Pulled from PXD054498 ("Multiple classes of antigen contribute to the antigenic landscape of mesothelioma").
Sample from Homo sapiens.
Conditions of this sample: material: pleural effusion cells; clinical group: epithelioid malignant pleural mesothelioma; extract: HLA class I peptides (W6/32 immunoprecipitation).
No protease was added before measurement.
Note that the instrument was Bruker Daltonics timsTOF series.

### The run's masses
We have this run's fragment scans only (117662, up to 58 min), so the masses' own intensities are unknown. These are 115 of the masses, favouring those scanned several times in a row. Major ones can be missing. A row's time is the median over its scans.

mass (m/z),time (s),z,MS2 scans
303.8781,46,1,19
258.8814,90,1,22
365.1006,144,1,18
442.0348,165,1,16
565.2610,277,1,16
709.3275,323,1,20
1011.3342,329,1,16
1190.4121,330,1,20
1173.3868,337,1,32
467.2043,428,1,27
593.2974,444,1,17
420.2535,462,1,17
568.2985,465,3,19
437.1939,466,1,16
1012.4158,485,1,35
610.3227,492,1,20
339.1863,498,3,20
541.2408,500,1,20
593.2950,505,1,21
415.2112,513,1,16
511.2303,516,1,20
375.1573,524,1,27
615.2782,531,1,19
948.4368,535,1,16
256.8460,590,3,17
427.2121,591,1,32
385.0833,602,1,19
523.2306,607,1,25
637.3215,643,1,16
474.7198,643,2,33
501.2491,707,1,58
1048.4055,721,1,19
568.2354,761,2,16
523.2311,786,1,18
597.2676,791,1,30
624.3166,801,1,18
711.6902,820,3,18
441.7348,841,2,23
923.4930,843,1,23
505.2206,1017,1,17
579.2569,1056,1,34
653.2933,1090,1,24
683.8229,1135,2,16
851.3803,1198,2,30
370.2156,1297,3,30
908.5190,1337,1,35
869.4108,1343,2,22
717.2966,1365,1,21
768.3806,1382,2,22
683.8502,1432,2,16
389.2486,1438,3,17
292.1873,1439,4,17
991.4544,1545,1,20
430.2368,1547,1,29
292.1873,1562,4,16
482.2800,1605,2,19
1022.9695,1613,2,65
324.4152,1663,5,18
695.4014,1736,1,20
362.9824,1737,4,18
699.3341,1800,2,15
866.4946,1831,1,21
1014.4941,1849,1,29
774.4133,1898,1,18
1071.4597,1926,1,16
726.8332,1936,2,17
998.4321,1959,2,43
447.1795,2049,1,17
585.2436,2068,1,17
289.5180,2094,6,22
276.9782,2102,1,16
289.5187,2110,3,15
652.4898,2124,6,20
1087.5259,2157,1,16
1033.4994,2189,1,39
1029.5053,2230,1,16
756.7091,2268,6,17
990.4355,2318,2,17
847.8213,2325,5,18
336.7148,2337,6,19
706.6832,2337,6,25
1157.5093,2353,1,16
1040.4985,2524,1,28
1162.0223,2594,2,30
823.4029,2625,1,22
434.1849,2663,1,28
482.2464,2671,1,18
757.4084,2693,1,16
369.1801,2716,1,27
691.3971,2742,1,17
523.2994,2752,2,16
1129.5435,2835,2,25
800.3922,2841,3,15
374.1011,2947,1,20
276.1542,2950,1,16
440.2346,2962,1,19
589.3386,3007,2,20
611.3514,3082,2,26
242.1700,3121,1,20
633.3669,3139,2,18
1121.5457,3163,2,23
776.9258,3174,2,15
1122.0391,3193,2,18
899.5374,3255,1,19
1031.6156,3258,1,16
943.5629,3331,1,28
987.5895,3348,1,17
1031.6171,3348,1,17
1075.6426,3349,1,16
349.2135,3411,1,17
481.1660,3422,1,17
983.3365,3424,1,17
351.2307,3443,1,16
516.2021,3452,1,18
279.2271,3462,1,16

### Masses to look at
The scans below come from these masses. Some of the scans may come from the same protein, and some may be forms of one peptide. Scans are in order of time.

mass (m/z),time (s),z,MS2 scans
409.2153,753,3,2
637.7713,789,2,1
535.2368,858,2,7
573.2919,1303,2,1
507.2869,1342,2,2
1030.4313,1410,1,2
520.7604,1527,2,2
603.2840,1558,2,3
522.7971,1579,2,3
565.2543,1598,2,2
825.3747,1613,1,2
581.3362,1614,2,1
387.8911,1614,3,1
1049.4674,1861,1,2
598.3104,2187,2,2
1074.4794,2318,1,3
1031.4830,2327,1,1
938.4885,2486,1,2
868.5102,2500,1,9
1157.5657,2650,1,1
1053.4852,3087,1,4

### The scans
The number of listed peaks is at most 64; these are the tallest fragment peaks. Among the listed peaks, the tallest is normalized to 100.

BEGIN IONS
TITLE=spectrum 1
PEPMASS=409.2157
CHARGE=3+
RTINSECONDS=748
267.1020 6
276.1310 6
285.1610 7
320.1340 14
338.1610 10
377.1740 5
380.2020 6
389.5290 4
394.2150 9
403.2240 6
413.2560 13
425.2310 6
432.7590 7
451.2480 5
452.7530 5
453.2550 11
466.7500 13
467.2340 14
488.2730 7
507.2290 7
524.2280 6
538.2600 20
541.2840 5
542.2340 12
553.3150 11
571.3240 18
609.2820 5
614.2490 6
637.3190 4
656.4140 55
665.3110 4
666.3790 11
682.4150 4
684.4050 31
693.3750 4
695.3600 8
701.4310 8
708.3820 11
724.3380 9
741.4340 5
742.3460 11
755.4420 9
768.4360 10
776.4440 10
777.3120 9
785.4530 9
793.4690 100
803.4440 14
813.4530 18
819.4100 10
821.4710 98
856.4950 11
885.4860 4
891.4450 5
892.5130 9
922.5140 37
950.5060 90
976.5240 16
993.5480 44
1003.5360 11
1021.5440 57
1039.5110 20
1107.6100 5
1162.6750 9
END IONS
Fragment assignments: 276.1310 [y2 +AW], 542.2340 [y4 +HE], 742.3460 [y6 +SI], 285.1610 [b2 +RQ], 413.2560 [b3 +K], 571.3240 [b5 +AS], 684.4050 [b6 +I], 821.4710 [b7 +H], 950.5060 [b8 +E], 1021.5440 [b9 +A], 524.2280 [y4-H2O], 724.3380 [y6-H2O], 553.3150 [b5-H2O], 803.4440 [b7-H2O], 466.7500 [b8-H2O++], 467.2340 [b8-NH3++], 1003.5360 [b9-H2O], 656.4140 [a6], 793.4690 [a7], 922.5140 [a8], 993.5480 [a9], 267.1020 [HE internal]
Sequence: RQKASIHEAW (prob. 0.85); RQKASLHEAW (prob. 0.10)

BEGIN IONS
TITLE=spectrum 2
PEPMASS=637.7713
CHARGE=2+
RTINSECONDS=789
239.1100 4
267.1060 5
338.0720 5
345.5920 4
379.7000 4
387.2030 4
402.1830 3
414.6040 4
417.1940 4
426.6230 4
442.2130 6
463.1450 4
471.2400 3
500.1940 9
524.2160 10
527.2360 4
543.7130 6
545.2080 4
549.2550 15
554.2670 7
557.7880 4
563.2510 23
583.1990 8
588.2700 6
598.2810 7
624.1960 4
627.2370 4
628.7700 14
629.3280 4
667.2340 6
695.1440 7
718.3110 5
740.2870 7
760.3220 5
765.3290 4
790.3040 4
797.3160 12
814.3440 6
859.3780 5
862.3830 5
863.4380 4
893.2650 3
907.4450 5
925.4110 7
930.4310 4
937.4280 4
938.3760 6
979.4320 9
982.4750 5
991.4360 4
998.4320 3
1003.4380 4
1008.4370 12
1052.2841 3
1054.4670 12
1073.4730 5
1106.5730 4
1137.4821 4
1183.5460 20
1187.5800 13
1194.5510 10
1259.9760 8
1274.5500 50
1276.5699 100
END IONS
Fragment assignments: 937.4280 [y8], 1008.4370 [y9 +A], 1137.4821 [y10 +E], 267.1060 [b2 +HE], 524.2160 [b4 +AW], 740.2870 [b6 +TD], 797.3160 [b7 +G], 925.4110 [b8 +K], 1054.4670 [b9 +E], 563.2510 [b10++ +A], 991.4360 [y9-NH3], 239.1100 [a2], 628.7700 [precursor-H2O++], 1274.5500 [precursor]
Sequence: HEAWTDGKEAM (prob. 0.99)

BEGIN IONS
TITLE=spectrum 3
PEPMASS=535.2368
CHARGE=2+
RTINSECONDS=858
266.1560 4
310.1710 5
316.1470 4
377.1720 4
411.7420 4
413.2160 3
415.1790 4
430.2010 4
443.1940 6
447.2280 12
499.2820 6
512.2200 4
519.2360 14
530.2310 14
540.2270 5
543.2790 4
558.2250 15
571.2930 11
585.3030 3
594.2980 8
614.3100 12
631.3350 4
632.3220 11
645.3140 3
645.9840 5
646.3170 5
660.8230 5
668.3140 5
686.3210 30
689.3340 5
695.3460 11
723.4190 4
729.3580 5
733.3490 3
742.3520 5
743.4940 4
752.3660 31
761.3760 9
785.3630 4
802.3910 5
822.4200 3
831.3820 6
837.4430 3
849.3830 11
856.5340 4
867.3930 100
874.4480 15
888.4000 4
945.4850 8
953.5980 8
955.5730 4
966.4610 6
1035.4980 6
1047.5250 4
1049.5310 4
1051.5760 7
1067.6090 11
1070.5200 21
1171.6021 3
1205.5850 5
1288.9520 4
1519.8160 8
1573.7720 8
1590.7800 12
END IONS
Fragment assignments: 310.1710 [y2 +KY], 447.2280 [y3 +H], 594.2980 [y4 +F], 695.3460 [y5 +T], 752.3660 [y6 +G], 867.3930 [y7 +D], 966.4610 [y8 +V], 888.4000 [b8], 430.2010 [y3-NH3], 849.3830 [y7-H2O], 443.1940 [GTFH internal]
Sequence: CVDGTFHKY (prob. 0.99)

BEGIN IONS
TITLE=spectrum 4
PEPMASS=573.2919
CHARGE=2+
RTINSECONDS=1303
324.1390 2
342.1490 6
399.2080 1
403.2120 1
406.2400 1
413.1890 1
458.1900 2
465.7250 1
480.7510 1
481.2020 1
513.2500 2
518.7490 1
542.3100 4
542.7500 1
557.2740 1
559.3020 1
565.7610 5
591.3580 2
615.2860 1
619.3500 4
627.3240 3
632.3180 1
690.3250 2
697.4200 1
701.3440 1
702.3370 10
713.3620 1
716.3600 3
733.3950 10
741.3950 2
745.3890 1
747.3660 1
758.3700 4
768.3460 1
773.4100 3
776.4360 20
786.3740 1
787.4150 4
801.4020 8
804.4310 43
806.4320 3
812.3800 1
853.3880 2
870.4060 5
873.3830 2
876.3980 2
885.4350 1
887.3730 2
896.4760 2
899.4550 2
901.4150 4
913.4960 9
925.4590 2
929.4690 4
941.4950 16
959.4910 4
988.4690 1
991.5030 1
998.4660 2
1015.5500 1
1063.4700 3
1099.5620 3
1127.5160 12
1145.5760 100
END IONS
Fragment assignments: 342.1490 [y2 +HW], 413.1890 [y3 +A], 876.3980 [y7], 619.3500 [b5], 733.3950 [b6 +N], 804.4310 [b7 +A], 941.4950 [b8 +H], 324.1390 [y2-H2O], 716.3600 [b6-NH3], 787.4150 [b7-NH3], 591.3580 [a5], 776.4360 [a7], 913.4960 [a8], 1145.5760 [precursor]
Sequence: RIYSVNAHW (prob. 0.99)

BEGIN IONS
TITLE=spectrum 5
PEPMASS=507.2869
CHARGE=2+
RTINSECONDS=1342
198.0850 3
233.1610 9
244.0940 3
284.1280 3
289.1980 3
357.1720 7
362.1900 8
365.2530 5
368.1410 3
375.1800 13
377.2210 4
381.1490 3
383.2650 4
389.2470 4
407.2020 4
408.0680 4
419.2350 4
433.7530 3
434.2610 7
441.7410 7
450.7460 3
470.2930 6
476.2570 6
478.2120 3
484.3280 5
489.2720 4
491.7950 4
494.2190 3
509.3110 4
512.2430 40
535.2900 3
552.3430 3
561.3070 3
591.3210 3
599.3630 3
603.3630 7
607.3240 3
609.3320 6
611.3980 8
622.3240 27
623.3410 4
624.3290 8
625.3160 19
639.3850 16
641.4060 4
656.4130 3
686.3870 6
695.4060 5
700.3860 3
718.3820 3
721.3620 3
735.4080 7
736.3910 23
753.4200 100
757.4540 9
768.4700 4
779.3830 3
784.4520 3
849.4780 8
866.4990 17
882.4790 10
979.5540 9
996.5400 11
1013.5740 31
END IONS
Fragment assignments: -
Sequence: no confident match

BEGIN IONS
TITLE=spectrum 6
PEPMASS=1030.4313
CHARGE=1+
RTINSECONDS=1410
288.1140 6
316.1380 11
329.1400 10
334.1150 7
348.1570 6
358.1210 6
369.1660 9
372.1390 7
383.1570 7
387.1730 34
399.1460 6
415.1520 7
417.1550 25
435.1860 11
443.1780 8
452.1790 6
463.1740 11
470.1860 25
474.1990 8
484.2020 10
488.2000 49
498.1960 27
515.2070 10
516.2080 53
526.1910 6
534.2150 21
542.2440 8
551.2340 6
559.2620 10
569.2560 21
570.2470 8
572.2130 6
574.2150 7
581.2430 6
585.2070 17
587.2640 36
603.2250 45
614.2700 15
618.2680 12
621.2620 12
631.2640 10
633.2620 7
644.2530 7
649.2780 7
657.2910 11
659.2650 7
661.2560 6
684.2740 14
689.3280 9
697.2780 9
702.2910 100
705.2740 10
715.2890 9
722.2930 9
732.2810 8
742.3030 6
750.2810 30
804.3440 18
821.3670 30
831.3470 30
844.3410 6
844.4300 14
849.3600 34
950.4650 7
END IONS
Fragment assignments: 329.1400 [y2 +FY], 515.2070 [y4 +AD], 644.2530 [y5 +E], 715.2890 [y6 +A], 844.3410 [y7 +E], 316.1380 [b3 +VSE], 387.1730 [b4 +A], 587.2640 [b6 +EA], 702.2910 [b7 +D], 849.3600 [b8 +F], 697.2780 [y6-H2O], 369.1660 [b4-H2O], 569.2560 [b6-H2O], 684.2740 [b7-H2O], 831.3470 [b8-H2O], 559.2620 [a6], 821.3670 [a8], 288.1140 [SEA internal], 417.1550 [SEAE internal], 463.1740 [EADF internal]
Sequence: VSEAEADFY (prob. 0.98)

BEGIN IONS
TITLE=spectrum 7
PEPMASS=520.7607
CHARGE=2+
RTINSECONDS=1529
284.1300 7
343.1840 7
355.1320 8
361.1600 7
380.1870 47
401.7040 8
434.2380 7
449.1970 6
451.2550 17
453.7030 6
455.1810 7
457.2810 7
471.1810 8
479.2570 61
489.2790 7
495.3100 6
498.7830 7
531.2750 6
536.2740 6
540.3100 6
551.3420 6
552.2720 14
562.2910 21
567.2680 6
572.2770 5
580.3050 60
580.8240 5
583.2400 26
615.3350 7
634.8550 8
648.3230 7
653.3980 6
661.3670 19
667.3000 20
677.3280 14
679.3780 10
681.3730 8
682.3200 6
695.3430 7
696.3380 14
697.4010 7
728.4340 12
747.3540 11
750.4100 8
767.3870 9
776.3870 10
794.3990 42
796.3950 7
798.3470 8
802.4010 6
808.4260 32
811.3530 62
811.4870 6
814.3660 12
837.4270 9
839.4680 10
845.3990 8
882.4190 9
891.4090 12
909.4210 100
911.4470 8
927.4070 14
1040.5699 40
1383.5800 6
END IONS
Fragment assignments: 927.4070 [y8], 380.1870 [b3 +LEH], 479.2570 [b4 +V], 580.3050 [b5 +T], 679.3780 [b6 +V], 794.3990 [b7 +D], 909.4210 [b8 +D], 562.2910 [b5-H2O], 661.3670 [b6-H2O], 776.3870 [b7-H2O], 891.4090 [b8-H2O]
Sequence: LEHVTVDDL (prob. 0.99)

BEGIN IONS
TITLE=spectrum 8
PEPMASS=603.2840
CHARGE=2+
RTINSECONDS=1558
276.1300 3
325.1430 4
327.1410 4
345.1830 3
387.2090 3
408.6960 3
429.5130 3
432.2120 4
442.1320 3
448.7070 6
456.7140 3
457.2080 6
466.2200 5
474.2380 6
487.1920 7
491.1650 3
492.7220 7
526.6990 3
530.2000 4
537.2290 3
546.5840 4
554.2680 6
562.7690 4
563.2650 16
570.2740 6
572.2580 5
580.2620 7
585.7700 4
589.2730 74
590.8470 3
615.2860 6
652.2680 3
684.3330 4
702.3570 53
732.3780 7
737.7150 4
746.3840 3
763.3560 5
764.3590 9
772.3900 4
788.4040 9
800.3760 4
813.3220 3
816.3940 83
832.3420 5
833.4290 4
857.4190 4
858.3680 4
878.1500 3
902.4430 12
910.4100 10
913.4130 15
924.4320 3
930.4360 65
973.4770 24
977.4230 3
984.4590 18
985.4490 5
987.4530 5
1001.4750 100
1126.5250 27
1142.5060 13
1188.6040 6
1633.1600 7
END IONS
Fragment assignments: 276.1300 [y2 +AW], 387.2090 [b3 +RMV], 474.2380 [b4 +S], 589.2730 [b5 +D], 702.3570 [b6 +I], 816.3940 [b7 +N], 408.6960 [b7++], 930.4360 [b8 +N], 1001.4750 [b9 +A], 487.1920 [y4-NH3], 457.2080 [b4-NH3], 572.2580 [b5-NH3], 684.3330 [b6-H2O], 913.4130 [b8-NH3], 456.7140 [b8-H2O++], 984.4590 [b9-NH3], 492.7220 [b9-NH3++], 788.4040 [a7], 902.4430 [a8], 973.4770 [a9], 985.4490 [b9-NH3 M+1]
Sequence: RMVSDINNAW (prob. 0.95)

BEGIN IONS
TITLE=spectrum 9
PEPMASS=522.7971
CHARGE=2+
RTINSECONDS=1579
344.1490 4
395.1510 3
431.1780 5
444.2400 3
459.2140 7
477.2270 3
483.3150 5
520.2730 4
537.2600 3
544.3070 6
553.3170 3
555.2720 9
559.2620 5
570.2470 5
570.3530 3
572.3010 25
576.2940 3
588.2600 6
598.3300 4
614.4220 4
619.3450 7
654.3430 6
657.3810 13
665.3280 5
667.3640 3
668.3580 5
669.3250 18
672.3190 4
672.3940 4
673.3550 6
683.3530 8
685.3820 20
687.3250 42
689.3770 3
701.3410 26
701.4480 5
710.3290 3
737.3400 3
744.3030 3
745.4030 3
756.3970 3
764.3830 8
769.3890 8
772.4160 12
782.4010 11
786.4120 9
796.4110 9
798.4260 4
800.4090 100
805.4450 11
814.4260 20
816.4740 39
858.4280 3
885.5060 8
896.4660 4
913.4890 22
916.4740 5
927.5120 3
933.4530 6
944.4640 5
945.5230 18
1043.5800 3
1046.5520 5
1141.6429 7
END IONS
Fragment assignments: 614.4220 [y5], 701.4480 [y6 +S], 816.4740 [y7 +D], 945.5230 [y8 +E], 344.1490 [b3 +VED], 431.1780 [b4 +S], 559.2620 [b5 +K], 687.3250 [b6 +Q], 800.4090 [b7 +L], 913.4890 [b8 +I], 927.5120 [y8-H2O], 669.3250 [b6-H2O], 782.4010 [b7-H2O], 896.4660 [b8-NH3], 772.4160 [a7], 885.5060 [a8], 459.2140 [DSKQ internal]
Sequence: VEDSKQLIL (prob. 0.99)

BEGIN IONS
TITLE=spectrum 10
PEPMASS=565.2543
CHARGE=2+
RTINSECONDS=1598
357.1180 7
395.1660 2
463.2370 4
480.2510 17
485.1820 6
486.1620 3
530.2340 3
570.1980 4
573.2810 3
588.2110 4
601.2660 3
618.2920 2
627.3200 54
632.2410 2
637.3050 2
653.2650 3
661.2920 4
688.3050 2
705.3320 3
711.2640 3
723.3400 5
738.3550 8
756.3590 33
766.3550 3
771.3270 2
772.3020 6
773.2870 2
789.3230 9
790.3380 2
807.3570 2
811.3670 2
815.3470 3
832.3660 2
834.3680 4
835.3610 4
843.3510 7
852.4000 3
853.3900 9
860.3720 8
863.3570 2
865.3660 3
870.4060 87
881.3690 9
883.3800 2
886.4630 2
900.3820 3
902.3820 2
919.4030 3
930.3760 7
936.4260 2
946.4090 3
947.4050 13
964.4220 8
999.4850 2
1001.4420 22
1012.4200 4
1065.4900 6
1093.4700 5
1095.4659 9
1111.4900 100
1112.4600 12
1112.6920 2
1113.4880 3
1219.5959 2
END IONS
Fragment assignments: 480.2510 [y4], 627.3200 [y5 +F], 756.3590 [y6 +E], 870.4060 [y7 +N], 1001.4420 [y8 +M], 964.4220 [b8], 738.3550 [y6-H2O], 852.4000 [y7-H2O], 357.1180 [b3-NH3], 485.1820 [b4-H2O], 486.1620 [b4-NH3], 632.2410 [b5-H2O], 789.3230 [b6-NH3], 395.1660 [b6-NH3++], 860.3720 [b7-NH3], 946.4090 [b8-H2O], 947.4050 [b8-NH3], 936.4260 [a8], 790.3380 [b6-NH3 M+1]
Sequence: QMNEFRASF (prob. 0.99)

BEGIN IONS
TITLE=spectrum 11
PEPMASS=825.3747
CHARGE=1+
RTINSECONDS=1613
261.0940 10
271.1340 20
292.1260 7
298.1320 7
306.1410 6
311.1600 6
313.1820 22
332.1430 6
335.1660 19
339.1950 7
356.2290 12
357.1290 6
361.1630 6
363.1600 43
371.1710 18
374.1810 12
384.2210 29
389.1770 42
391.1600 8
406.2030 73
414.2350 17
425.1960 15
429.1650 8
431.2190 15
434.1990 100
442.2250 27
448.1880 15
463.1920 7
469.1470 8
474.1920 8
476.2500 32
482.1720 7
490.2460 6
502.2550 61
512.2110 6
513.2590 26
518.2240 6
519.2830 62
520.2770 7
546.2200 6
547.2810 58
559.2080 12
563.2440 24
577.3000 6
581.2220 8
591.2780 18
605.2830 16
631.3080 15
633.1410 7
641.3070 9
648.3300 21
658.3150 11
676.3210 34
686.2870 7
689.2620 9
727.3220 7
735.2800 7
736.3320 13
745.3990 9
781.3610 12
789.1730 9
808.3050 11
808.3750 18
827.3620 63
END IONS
Fragment assignments: 591.2780 [y6], 306.1410 [b3 +YAA], 363.1600 [b4 +G], 434.1990 [b5 +A], 547.2810 [b6 +L], 676.3210 [b7 +E], 658.3150 [b7-H2O], 335.1660 [a4], 406.2030 [a5], 519.2830 [a6], 648.3300 [a7], 271.1340 [AAGA internal], 313.1820 [AGAL internal]
Sequence: YAAGALEM (prob. 0.95)

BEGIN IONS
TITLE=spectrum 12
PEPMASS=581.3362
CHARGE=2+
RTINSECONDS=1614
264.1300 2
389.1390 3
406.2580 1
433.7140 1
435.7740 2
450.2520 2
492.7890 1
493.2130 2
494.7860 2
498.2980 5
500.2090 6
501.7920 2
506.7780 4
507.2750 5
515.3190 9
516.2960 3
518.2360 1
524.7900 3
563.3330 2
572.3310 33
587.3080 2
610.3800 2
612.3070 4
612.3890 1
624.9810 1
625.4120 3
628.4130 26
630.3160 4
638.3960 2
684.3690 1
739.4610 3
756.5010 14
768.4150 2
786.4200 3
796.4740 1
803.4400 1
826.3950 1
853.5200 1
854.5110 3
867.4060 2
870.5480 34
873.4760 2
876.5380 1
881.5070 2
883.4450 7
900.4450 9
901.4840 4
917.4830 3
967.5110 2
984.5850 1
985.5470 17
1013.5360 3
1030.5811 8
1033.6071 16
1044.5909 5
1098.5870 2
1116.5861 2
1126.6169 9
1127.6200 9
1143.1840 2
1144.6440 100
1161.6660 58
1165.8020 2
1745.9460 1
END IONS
Fragment assignments: 515.3190 [y4], 628.4130 [y5 +L], 756.5010 [y6 +K], 870.5480 [y7 +N], 435.7740 [y7++], 1033.6071 [y8 +Y], 803.4400 [b6], 917.4830 [b7 +N], 1030.5811 [b8 +L], 498.2980 [y4-NH3], 739.4610 [y6-NH3], 853.5200 [y7-NH3], 389.1390 [b3-NH3], 630.3160 [b5-NH3], 786.4200 [b6-NH3], 900.4450 [b7-NH3], 450.2520 [b7-H2O++], 1013.5360 [b8-NH3], 506.7780 [b8-H2O++], 507.2750 [b8-NH3++], 264.1300 [a2], 572.3310 [precursor-H2O++], 1161.6660 [precursor]
Sequence: QYNKLRNLL (prob. 0.99)

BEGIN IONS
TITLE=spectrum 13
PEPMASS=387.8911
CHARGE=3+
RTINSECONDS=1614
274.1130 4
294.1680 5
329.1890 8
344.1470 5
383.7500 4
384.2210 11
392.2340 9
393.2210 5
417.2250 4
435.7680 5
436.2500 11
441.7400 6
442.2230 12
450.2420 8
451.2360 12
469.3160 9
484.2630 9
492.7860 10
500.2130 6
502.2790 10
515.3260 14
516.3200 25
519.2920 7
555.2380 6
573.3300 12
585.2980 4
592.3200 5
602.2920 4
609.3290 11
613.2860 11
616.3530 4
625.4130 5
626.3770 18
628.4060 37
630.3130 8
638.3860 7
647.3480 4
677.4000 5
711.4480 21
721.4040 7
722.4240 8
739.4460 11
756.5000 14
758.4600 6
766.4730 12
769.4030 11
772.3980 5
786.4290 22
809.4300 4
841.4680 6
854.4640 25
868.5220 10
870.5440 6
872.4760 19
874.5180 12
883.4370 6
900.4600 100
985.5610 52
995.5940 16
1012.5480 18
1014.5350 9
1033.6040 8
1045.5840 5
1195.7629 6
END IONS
Same neutral mass as scan 12, in a different charge state and at about the same time. Recurring here: that scan's y4, y5, y6, y7 and y8.
Fragment assignments: 515.3260 [y4], 628.4060 [y5 +L], 756.5000 [y6 +K], 870.5440 [y7 +N], 1033.6040 [y8 +Y], 647.3480 [b5], 274.1130 [b2-H2O], 630.3130 [b5-NH3], 393.2210 [b6-H2O++], 900.4600 [b7-NH3], 450.2420 [b7-H2O++], 1012.5480 [b8-H2O], 519.2920 [YNKL internal]
Sequence: QYNKLRNLL (prob. 0.99)

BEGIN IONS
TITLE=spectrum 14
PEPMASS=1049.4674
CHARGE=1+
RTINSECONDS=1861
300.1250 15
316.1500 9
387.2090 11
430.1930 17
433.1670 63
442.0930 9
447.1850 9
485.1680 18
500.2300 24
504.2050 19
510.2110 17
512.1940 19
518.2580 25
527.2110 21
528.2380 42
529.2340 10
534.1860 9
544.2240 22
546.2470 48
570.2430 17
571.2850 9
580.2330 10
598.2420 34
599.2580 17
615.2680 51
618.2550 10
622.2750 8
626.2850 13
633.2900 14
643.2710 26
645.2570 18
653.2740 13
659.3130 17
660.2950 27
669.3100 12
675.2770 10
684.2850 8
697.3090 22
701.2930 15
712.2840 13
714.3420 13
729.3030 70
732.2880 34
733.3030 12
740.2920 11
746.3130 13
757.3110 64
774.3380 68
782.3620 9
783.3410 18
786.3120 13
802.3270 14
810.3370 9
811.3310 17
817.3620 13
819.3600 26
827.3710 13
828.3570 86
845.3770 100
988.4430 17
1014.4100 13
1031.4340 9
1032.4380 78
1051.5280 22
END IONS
Against scan 8, the neutral mass is about 156.09 Da lighter. Shifted by that mass: that scan's b7 to 660.2950 (b6 here), b8 to 774.3380 (b7 here), b9 to 845.3770 (b8 here).
Fragment assignments: 504.2050 [y4], 819.3600 [y7 +SDI], 433.1670 [b4], 546.2470 [b5 +I], 660.2950 [b6 +N], 774.3380 [b7 +N], 845.3770 [b8 +A], 714.3420 [y6-H2O], 802.3270 [y7-NH3], 528.2380 [b5-H2O], 643.2710 [b6-NH3], 757.3110 [b7-NH3], 827.3710 [b8-H2O], 828.3570 [b8-NH3], 518.2580 [a5], 1031.4340 [precursor-H2O], 1032.4380 [precursor-NH3], 300.1250 [NNA internal], 316.1500 [SDI internal], 430.1930 [SDIN internal], 529.2340 [b5-H2O M+1]
Sequence: MVSDINNAW (prob. 0.99)

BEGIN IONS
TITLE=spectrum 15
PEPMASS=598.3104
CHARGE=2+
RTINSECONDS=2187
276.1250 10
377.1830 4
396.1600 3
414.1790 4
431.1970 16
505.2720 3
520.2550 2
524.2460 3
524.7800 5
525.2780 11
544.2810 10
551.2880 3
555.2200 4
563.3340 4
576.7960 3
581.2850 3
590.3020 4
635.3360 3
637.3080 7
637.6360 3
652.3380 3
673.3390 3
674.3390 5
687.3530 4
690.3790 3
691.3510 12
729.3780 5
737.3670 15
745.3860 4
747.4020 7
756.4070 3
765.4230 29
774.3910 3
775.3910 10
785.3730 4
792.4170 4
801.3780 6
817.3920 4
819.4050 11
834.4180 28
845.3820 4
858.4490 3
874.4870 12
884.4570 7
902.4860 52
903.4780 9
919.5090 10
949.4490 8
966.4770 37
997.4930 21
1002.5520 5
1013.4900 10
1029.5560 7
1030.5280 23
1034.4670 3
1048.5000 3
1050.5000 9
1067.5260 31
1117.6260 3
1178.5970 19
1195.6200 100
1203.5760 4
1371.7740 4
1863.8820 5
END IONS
Fragment assignments: 431.1970 [y3 +HQF], 544.2810 [y4 +L], 691.3510 [y5 +F], 819.4050 [y6 +Q], 966.4770 [y7 +F], 1067.5260 [y8 +T], 505.2720 [b4], 652.3380 [b5 +F], 765.4230 [b6 +L], 902.4860 [b7 +H], 1030.5280 [b8 +Q], 414.1790 [y3-NH3], 949.4490 [y7-NH3], 1050.5000 [y8-NH3], 747.4020 [b6-H2O], 884.4570 [b7-H2O], 874.4870 [a7], 1002.5520 [a8], 1195.6200 [precursor], 377.1830 [TFQ internal], 524.2460 [TFQF internal], 903.4780 [b7 M+1]
Sequence: KTFQFLHQF (prob. 0.99)

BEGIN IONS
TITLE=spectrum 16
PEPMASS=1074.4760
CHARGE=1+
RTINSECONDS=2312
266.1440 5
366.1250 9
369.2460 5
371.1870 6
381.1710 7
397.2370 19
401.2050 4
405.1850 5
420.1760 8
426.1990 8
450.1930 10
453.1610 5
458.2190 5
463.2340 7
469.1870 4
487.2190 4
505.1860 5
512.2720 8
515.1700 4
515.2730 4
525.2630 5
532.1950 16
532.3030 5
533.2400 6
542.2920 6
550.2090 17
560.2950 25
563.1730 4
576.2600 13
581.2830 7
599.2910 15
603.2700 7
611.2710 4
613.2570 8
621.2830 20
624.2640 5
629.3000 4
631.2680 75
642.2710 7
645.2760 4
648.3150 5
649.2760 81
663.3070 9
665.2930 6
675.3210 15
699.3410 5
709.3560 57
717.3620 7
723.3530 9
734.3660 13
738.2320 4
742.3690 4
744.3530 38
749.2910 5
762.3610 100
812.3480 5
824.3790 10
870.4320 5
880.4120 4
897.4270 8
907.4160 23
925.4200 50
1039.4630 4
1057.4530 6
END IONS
Fragment assignments: 426.1990 [y3 +LYM], 525.2630 [y4 +V], 709.3560 [y6 +PS], 824.3790 [y7 +D], 366.1250 [b3 +YSD], 550.2090 [b5 +PS], 649.2760 [b6 +V], 762.3610 [b7 +L], 925.4200 [b8 +Y], 532.1950 [b5-H2O], 631.2680 [b6-H2O], 744.3530 [b7-H2O], 907.4160 [b8-H2O], 621.2830 [a6], 734.3660 [a7], 897.4270 [a8], 1057.4530 [precursor-NH3], 397.2370 [PSVL internal], 560.2950 [PSVLY internal]
Sequence: YSDPSVLYM (prob. 0.99)

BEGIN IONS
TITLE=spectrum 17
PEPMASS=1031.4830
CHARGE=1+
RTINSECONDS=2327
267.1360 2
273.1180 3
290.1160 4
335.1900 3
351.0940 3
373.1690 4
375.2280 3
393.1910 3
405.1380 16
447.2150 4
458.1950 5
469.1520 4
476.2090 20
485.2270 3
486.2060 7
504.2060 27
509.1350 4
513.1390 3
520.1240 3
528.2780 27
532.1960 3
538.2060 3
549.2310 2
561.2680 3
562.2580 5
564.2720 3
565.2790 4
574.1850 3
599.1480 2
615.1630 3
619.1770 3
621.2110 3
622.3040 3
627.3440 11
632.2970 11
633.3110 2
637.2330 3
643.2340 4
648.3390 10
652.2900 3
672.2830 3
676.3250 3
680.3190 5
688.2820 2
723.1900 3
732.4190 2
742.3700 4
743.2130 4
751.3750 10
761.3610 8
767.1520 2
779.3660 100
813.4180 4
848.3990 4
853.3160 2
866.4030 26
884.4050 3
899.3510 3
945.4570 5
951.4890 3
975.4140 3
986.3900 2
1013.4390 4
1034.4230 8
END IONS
Fragment assignments: 528.2780 [y4], 627.3440 [y5 +V], 742.3700 [y6 +D], 813.4180 [y7 +A], 290.1160 [b3 +SMA], 405.1380 [b4 +D], 504.2060 [b5 +V], 632.2970 [b6 +K], 779.3660 [b7 +F], 866.4030 [b8 +S], 486.2060 [b5-H2O], 761.3610 [b7-H2O], 848.3990 [b8-H2O], 476.2090 [a5], 751.3750 [a7], 633.3110 [b6 M+1]
Sequence: SMADVKFSF (prob. 0.99)

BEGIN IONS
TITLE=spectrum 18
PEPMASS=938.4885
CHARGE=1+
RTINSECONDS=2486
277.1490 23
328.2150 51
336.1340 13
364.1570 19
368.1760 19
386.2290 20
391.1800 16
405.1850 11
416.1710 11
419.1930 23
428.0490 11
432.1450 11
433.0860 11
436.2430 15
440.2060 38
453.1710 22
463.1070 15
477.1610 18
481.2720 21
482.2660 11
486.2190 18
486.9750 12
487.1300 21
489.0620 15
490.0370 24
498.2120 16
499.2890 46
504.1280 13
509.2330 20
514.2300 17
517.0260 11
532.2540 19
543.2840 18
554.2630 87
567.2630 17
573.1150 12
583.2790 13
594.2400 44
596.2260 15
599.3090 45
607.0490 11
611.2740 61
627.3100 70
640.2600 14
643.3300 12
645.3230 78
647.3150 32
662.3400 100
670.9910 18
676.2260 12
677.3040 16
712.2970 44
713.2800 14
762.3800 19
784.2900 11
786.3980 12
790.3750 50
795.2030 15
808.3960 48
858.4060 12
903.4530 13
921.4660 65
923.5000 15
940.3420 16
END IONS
Fragment assignments: 328.2150 [y3 +PVL], 499.2890 [y5 +NG], 662.3400 [y6 +Y], 277.1490 [b2 +YI], 440.2060 [b3 +Y], 554.2630 [b4 +N], 611.2740 [b5 +G], 482.2660 [y5-NH3], 645.3230 [y6-NH3], 594.2400 [b5-NH3], 790.3750 [b7-NH3], 583.2790 [a5], 921.4660 [precursor-NH3]
Sequence: YIYNGPVL (prob. 0.99)

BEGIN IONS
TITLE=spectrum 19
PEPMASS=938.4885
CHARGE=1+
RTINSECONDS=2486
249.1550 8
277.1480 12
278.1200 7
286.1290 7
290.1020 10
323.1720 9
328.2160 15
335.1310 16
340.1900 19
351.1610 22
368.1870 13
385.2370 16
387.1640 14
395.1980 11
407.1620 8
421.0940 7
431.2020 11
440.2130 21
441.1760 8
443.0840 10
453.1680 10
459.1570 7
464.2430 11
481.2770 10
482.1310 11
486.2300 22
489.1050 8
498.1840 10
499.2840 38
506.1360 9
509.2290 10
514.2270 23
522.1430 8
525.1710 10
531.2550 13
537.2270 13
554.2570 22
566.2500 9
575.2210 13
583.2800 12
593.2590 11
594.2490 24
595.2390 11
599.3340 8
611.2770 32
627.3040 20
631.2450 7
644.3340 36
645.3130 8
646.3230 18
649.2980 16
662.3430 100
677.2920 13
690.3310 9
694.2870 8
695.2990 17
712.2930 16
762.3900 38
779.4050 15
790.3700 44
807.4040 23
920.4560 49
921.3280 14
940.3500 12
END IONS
The same precursor as scan 18 and at about the same time. Recurring here: scan 18's b2, b3, b4, b5, y3, y5 and y6.
Fragment assignments: 328.2160 [y3 +PVL], 385.2370 [y4 +G], 499.2840 [y5 +N], 662.3430 [y6 +Y], 277.1480 [b2 +YI], 440.2130 [b3 +Y], 554.2570 [b4 +N], 611.2770 [b5 +G], 807.4040 [b7 +PV], 645.3130 [y6-NH3], 537.2270 [b4-NH3], 593.2590 [b5-H2O], 594.2490 [b5-NH3], 690.3310 [b6-H2O], 790.3700 [b7-NH3], 249.1550 [a2], 583.2800 [a5], 779.4050 [a7], 920.4560 [precursor-H2O], 335.1310 [YNG internal], 368.1870 [NGPV internal]
Sequence: YIYNGPVL (prob. 0.99)

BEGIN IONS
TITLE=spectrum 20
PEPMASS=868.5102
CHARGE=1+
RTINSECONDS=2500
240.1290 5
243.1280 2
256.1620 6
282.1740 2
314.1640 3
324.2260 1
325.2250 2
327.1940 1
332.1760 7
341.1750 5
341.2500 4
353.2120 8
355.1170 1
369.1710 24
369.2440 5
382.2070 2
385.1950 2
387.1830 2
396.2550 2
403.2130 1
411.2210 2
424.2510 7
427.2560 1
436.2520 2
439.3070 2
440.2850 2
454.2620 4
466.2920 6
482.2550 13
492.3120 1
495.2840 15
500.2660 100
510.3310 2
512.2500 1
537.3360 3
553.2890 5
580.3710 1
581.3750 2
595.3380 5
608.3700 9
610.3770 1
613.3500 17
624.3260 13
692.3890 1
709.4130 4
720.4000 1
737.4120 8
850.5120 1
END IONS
Fragment assignments: 332.1760 [y3 +AEL], 403.2130 [y4 +A], 500.2660 [y5 +P], 613.3500 [y6 +L], 256.1620 [b3 +LAA], 369.2440 [b4 +L], 466.2920 [b5 +P], 537.3360 [b6 +A], 608.3700 [b7 +A], 737.4120 [b8 +E], 243.1280 [y2-H2O], 314.1640 [y3-H2O], 482.2550 [y5-H2O], 595.3380 [y6-H2O], 341.2500 [a4], 580.3710 [a7], 709.4130 [a8], 240.1290 [PAA internal], 282.1740 [ALP internal], 353.2120 [AALP internal], 369.1710 [PAAE internal]
Sequence: LAALPAAEL (prob. 0.99)

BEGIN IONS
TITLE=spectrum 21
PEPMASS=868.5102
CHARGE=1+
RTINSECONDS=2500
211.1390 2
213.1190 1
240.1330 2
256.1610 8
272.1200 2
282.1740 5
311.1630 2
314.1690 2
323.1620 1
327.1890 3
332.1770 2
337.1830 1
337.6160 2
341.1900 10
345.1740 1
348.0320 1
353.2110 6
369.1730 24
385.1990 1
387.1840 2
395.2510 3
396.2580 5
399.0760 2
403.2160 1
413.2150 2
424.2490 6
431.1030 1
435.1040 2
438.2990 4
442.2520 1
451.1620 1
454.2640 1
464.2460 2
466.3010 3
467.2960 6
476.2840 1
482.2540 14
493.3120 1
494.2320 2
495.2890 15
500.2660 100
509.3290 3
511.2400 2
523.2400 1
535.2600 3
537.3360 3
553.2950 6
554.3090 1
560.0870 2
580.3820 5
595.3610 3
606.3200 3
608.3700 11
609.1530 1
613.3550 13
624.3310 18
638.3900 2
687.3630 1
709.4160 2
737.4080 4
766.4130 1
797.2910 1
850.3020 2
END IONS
The same precursor as scan 20 and at about the same time. The peaks in common include scan 20's b5, b6, b7, b8, y3, y4, y5 and y6.
Fragment assignments: 332.1770 [y3 +AEL], 403.2160 [y4 +A], 500.2660 [y5 +P], 613.3550 [y6 +L], 256.1610 [b3 +LAA], 466.3010 [b5 +LP], 537.3360 [b6 +A], 608.3700 [b7 +A], 737.4080 [b8 +E], 314.1690 [y3-H2O], 385.1990 [y4-H2O], 482.2540 [y5-H2O], 438.2990 [a5], 580.3820 [a7], 709.4160 [a8], 211.1390 [LP internal], 240.1330 [PAA internal], 272.1200 [AAE internal], 282.1740 [ALP internal], 353.2110 [AALP internal], 369.1730 [PAAE internal]
Sequence: LAALPAAEL (prob. 0.99)

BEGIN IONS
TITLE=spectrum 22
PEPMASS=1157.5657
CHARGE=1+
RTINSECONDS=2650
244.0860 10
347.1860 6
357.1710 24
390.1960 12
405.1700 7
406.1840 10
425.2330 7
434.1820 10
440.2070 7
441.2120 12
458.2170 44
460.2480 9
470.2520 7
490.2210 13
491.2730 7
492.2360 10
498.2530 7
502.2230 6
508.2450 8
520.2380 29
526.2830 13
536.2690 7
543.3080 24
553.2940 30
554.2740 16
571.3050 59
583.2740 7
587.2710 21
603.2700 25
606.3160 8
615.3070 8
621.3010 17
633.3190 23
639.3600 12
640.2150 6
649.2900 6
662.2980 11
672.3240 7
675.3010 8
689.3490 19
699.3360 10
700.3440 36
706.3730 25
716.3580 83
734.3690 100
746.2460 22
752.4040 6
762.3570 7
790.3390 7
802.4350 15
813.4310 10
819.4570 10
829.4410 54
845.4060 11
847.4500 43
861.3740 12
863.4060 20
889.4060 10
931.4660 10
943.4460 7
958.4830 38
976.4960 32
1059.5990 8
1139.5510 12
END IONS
Fragment assignments: 587.2710 [y4], 700.3440 [y5 +L], 943.4460 [y7 +DQ], 458.2170 [b4], 571.3050 [b5 +L], 734.3690 [b6 +Y], 847.4500 [b7 +L], 976.4960 [b8 +E], 440.2070 [b4-H2O], 553.2940 [b5-H2O], 554.2740 [b5-NH3], 716.3580 [b6-H2O], 829.4410 [b7-H2O], 958.4830 [b8-H2O], 543.3080 [a5], 706.3730 [a6], 819.4570 [a7], 1139.5510 [precursor-H2O], 357.1710 [IDQ internal], 470.2520 [IDQL internal], 520.2380 [DQLY internal]
Sequence: TIDQLYLEY (prob. 0.99)

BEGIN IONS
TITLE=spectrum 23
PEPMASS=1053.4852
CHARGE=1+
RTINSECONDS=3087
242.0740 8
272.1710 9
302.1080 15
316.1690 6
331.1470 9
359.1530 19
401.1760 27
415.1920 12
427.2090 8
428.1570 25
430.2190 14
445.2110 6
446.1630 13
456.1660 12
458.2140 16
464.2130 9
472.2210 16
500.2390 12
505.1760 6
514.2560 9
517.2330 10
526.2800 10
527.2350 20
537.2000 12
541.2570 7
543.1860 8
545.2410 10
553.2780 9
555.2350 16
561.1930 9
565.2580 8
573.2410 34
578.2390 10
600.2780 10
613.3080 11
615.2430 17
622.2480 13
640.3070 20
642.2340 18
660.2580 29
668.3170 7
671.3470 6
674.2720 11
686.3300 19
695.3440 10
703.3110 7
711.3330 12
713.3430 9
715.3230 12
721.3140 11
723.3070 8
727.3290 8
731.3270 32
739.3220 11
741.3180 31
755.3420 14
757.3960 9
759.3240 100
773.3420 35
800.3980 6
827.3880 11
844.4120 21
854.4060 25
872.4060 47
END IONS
Fragment assignments: 695.3440 [y5], 359.1530 [b4], 458.2140 [b5 +V], 573.2410 [b6 +D], 759.3240 [b7 +W], 872.4060 [b8 +L], 578.2390 [y4-H2O], 555.2350 [b6-H2O], 741.3180 [b7-H2O], 854.4060 [b8-H2O], 430.2190 [a5], 731.3270 [a7], 844.4120 [a8], 401.1760 [VDW internal], 415.1920 [DWL internal], 500.2390 [VVDW internal], 514.2560 [VDWL internal]
Sequence: GSDVVDWLY (prob. 0.99)

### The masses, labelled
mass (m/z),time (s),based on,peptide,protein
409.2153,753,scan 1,RQKASIHEAW,ACTN1 (or a close relative)
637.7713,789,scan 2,HEAWTDGKEAM,ACTN1 (or a close relative)
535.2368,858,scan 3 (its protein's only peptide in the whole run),CVDGTFHKY,WDR45 (rests on one peptide)
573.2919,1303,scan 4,RIYSVNAHW,BLTP3B
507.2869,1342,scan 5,no label,-
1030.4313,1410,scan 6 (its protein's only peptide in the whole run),VSEAEADFY,NAGLU (rests on one peptide)
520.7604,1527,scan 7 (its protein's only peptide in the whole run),LEHVTVDDL,ENY2 (rests on one peptide)
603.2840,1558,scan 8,RMVSDINNAW,ACTN1
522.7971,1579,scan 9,VEDSKQLIL,TRAPPC8
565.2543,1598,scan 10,QMNEFRASF,ACTN1 (or a close relative)
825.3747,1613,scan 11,YAAGALEM,TRAPPC8
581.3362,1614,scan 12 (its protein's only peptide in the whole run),QYNKLRNLL,DIS3L (rests on one peptide)
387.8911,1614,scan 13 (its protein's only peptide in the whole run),QYNKLRNLL,DIS3L (rests on one peptide)
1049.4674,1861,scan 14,MVSDINNAW,ACTN1
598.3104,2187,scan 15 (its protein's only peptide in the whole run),KTFQFLHQF,TBC1D32 (rests on one peptide)
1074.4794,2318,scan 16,YSDPSVLYM,HDAC4
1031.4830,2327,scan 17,SMADVKFSF,ILK
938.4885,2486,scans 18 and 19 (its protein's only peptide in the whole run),YIYNGPVL,LTBR (rests on one peptide)
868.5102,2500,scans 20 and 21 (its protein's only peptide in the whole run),LAALPAAEL,FBXO2 (rests on one peptide)
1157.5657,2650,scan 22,TIDQLYLEY,ACTN1
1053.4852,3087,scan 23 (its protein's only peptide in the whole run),GSDVVDWLY,DVL3 (or a close relative) (rests on one peptide)

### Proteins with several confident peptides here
- Scans 1, 2, 8, 10, 14 and 22: 6 peptides of Alpha-actinin-1 (ACTN1, P12814). These scans cover residues 359-368, 400-416, 506-514 and 747-755 of its 892 residues. 3 of the peptides could also come from a close relative.
- Scans 9 and 11: 2 peptides of Trafficking protein particle complex subunit 8 (TRAPPC8, Q9Y2L5). These scans cover residues 458-465 and 1249-1257 of its 1435 residues.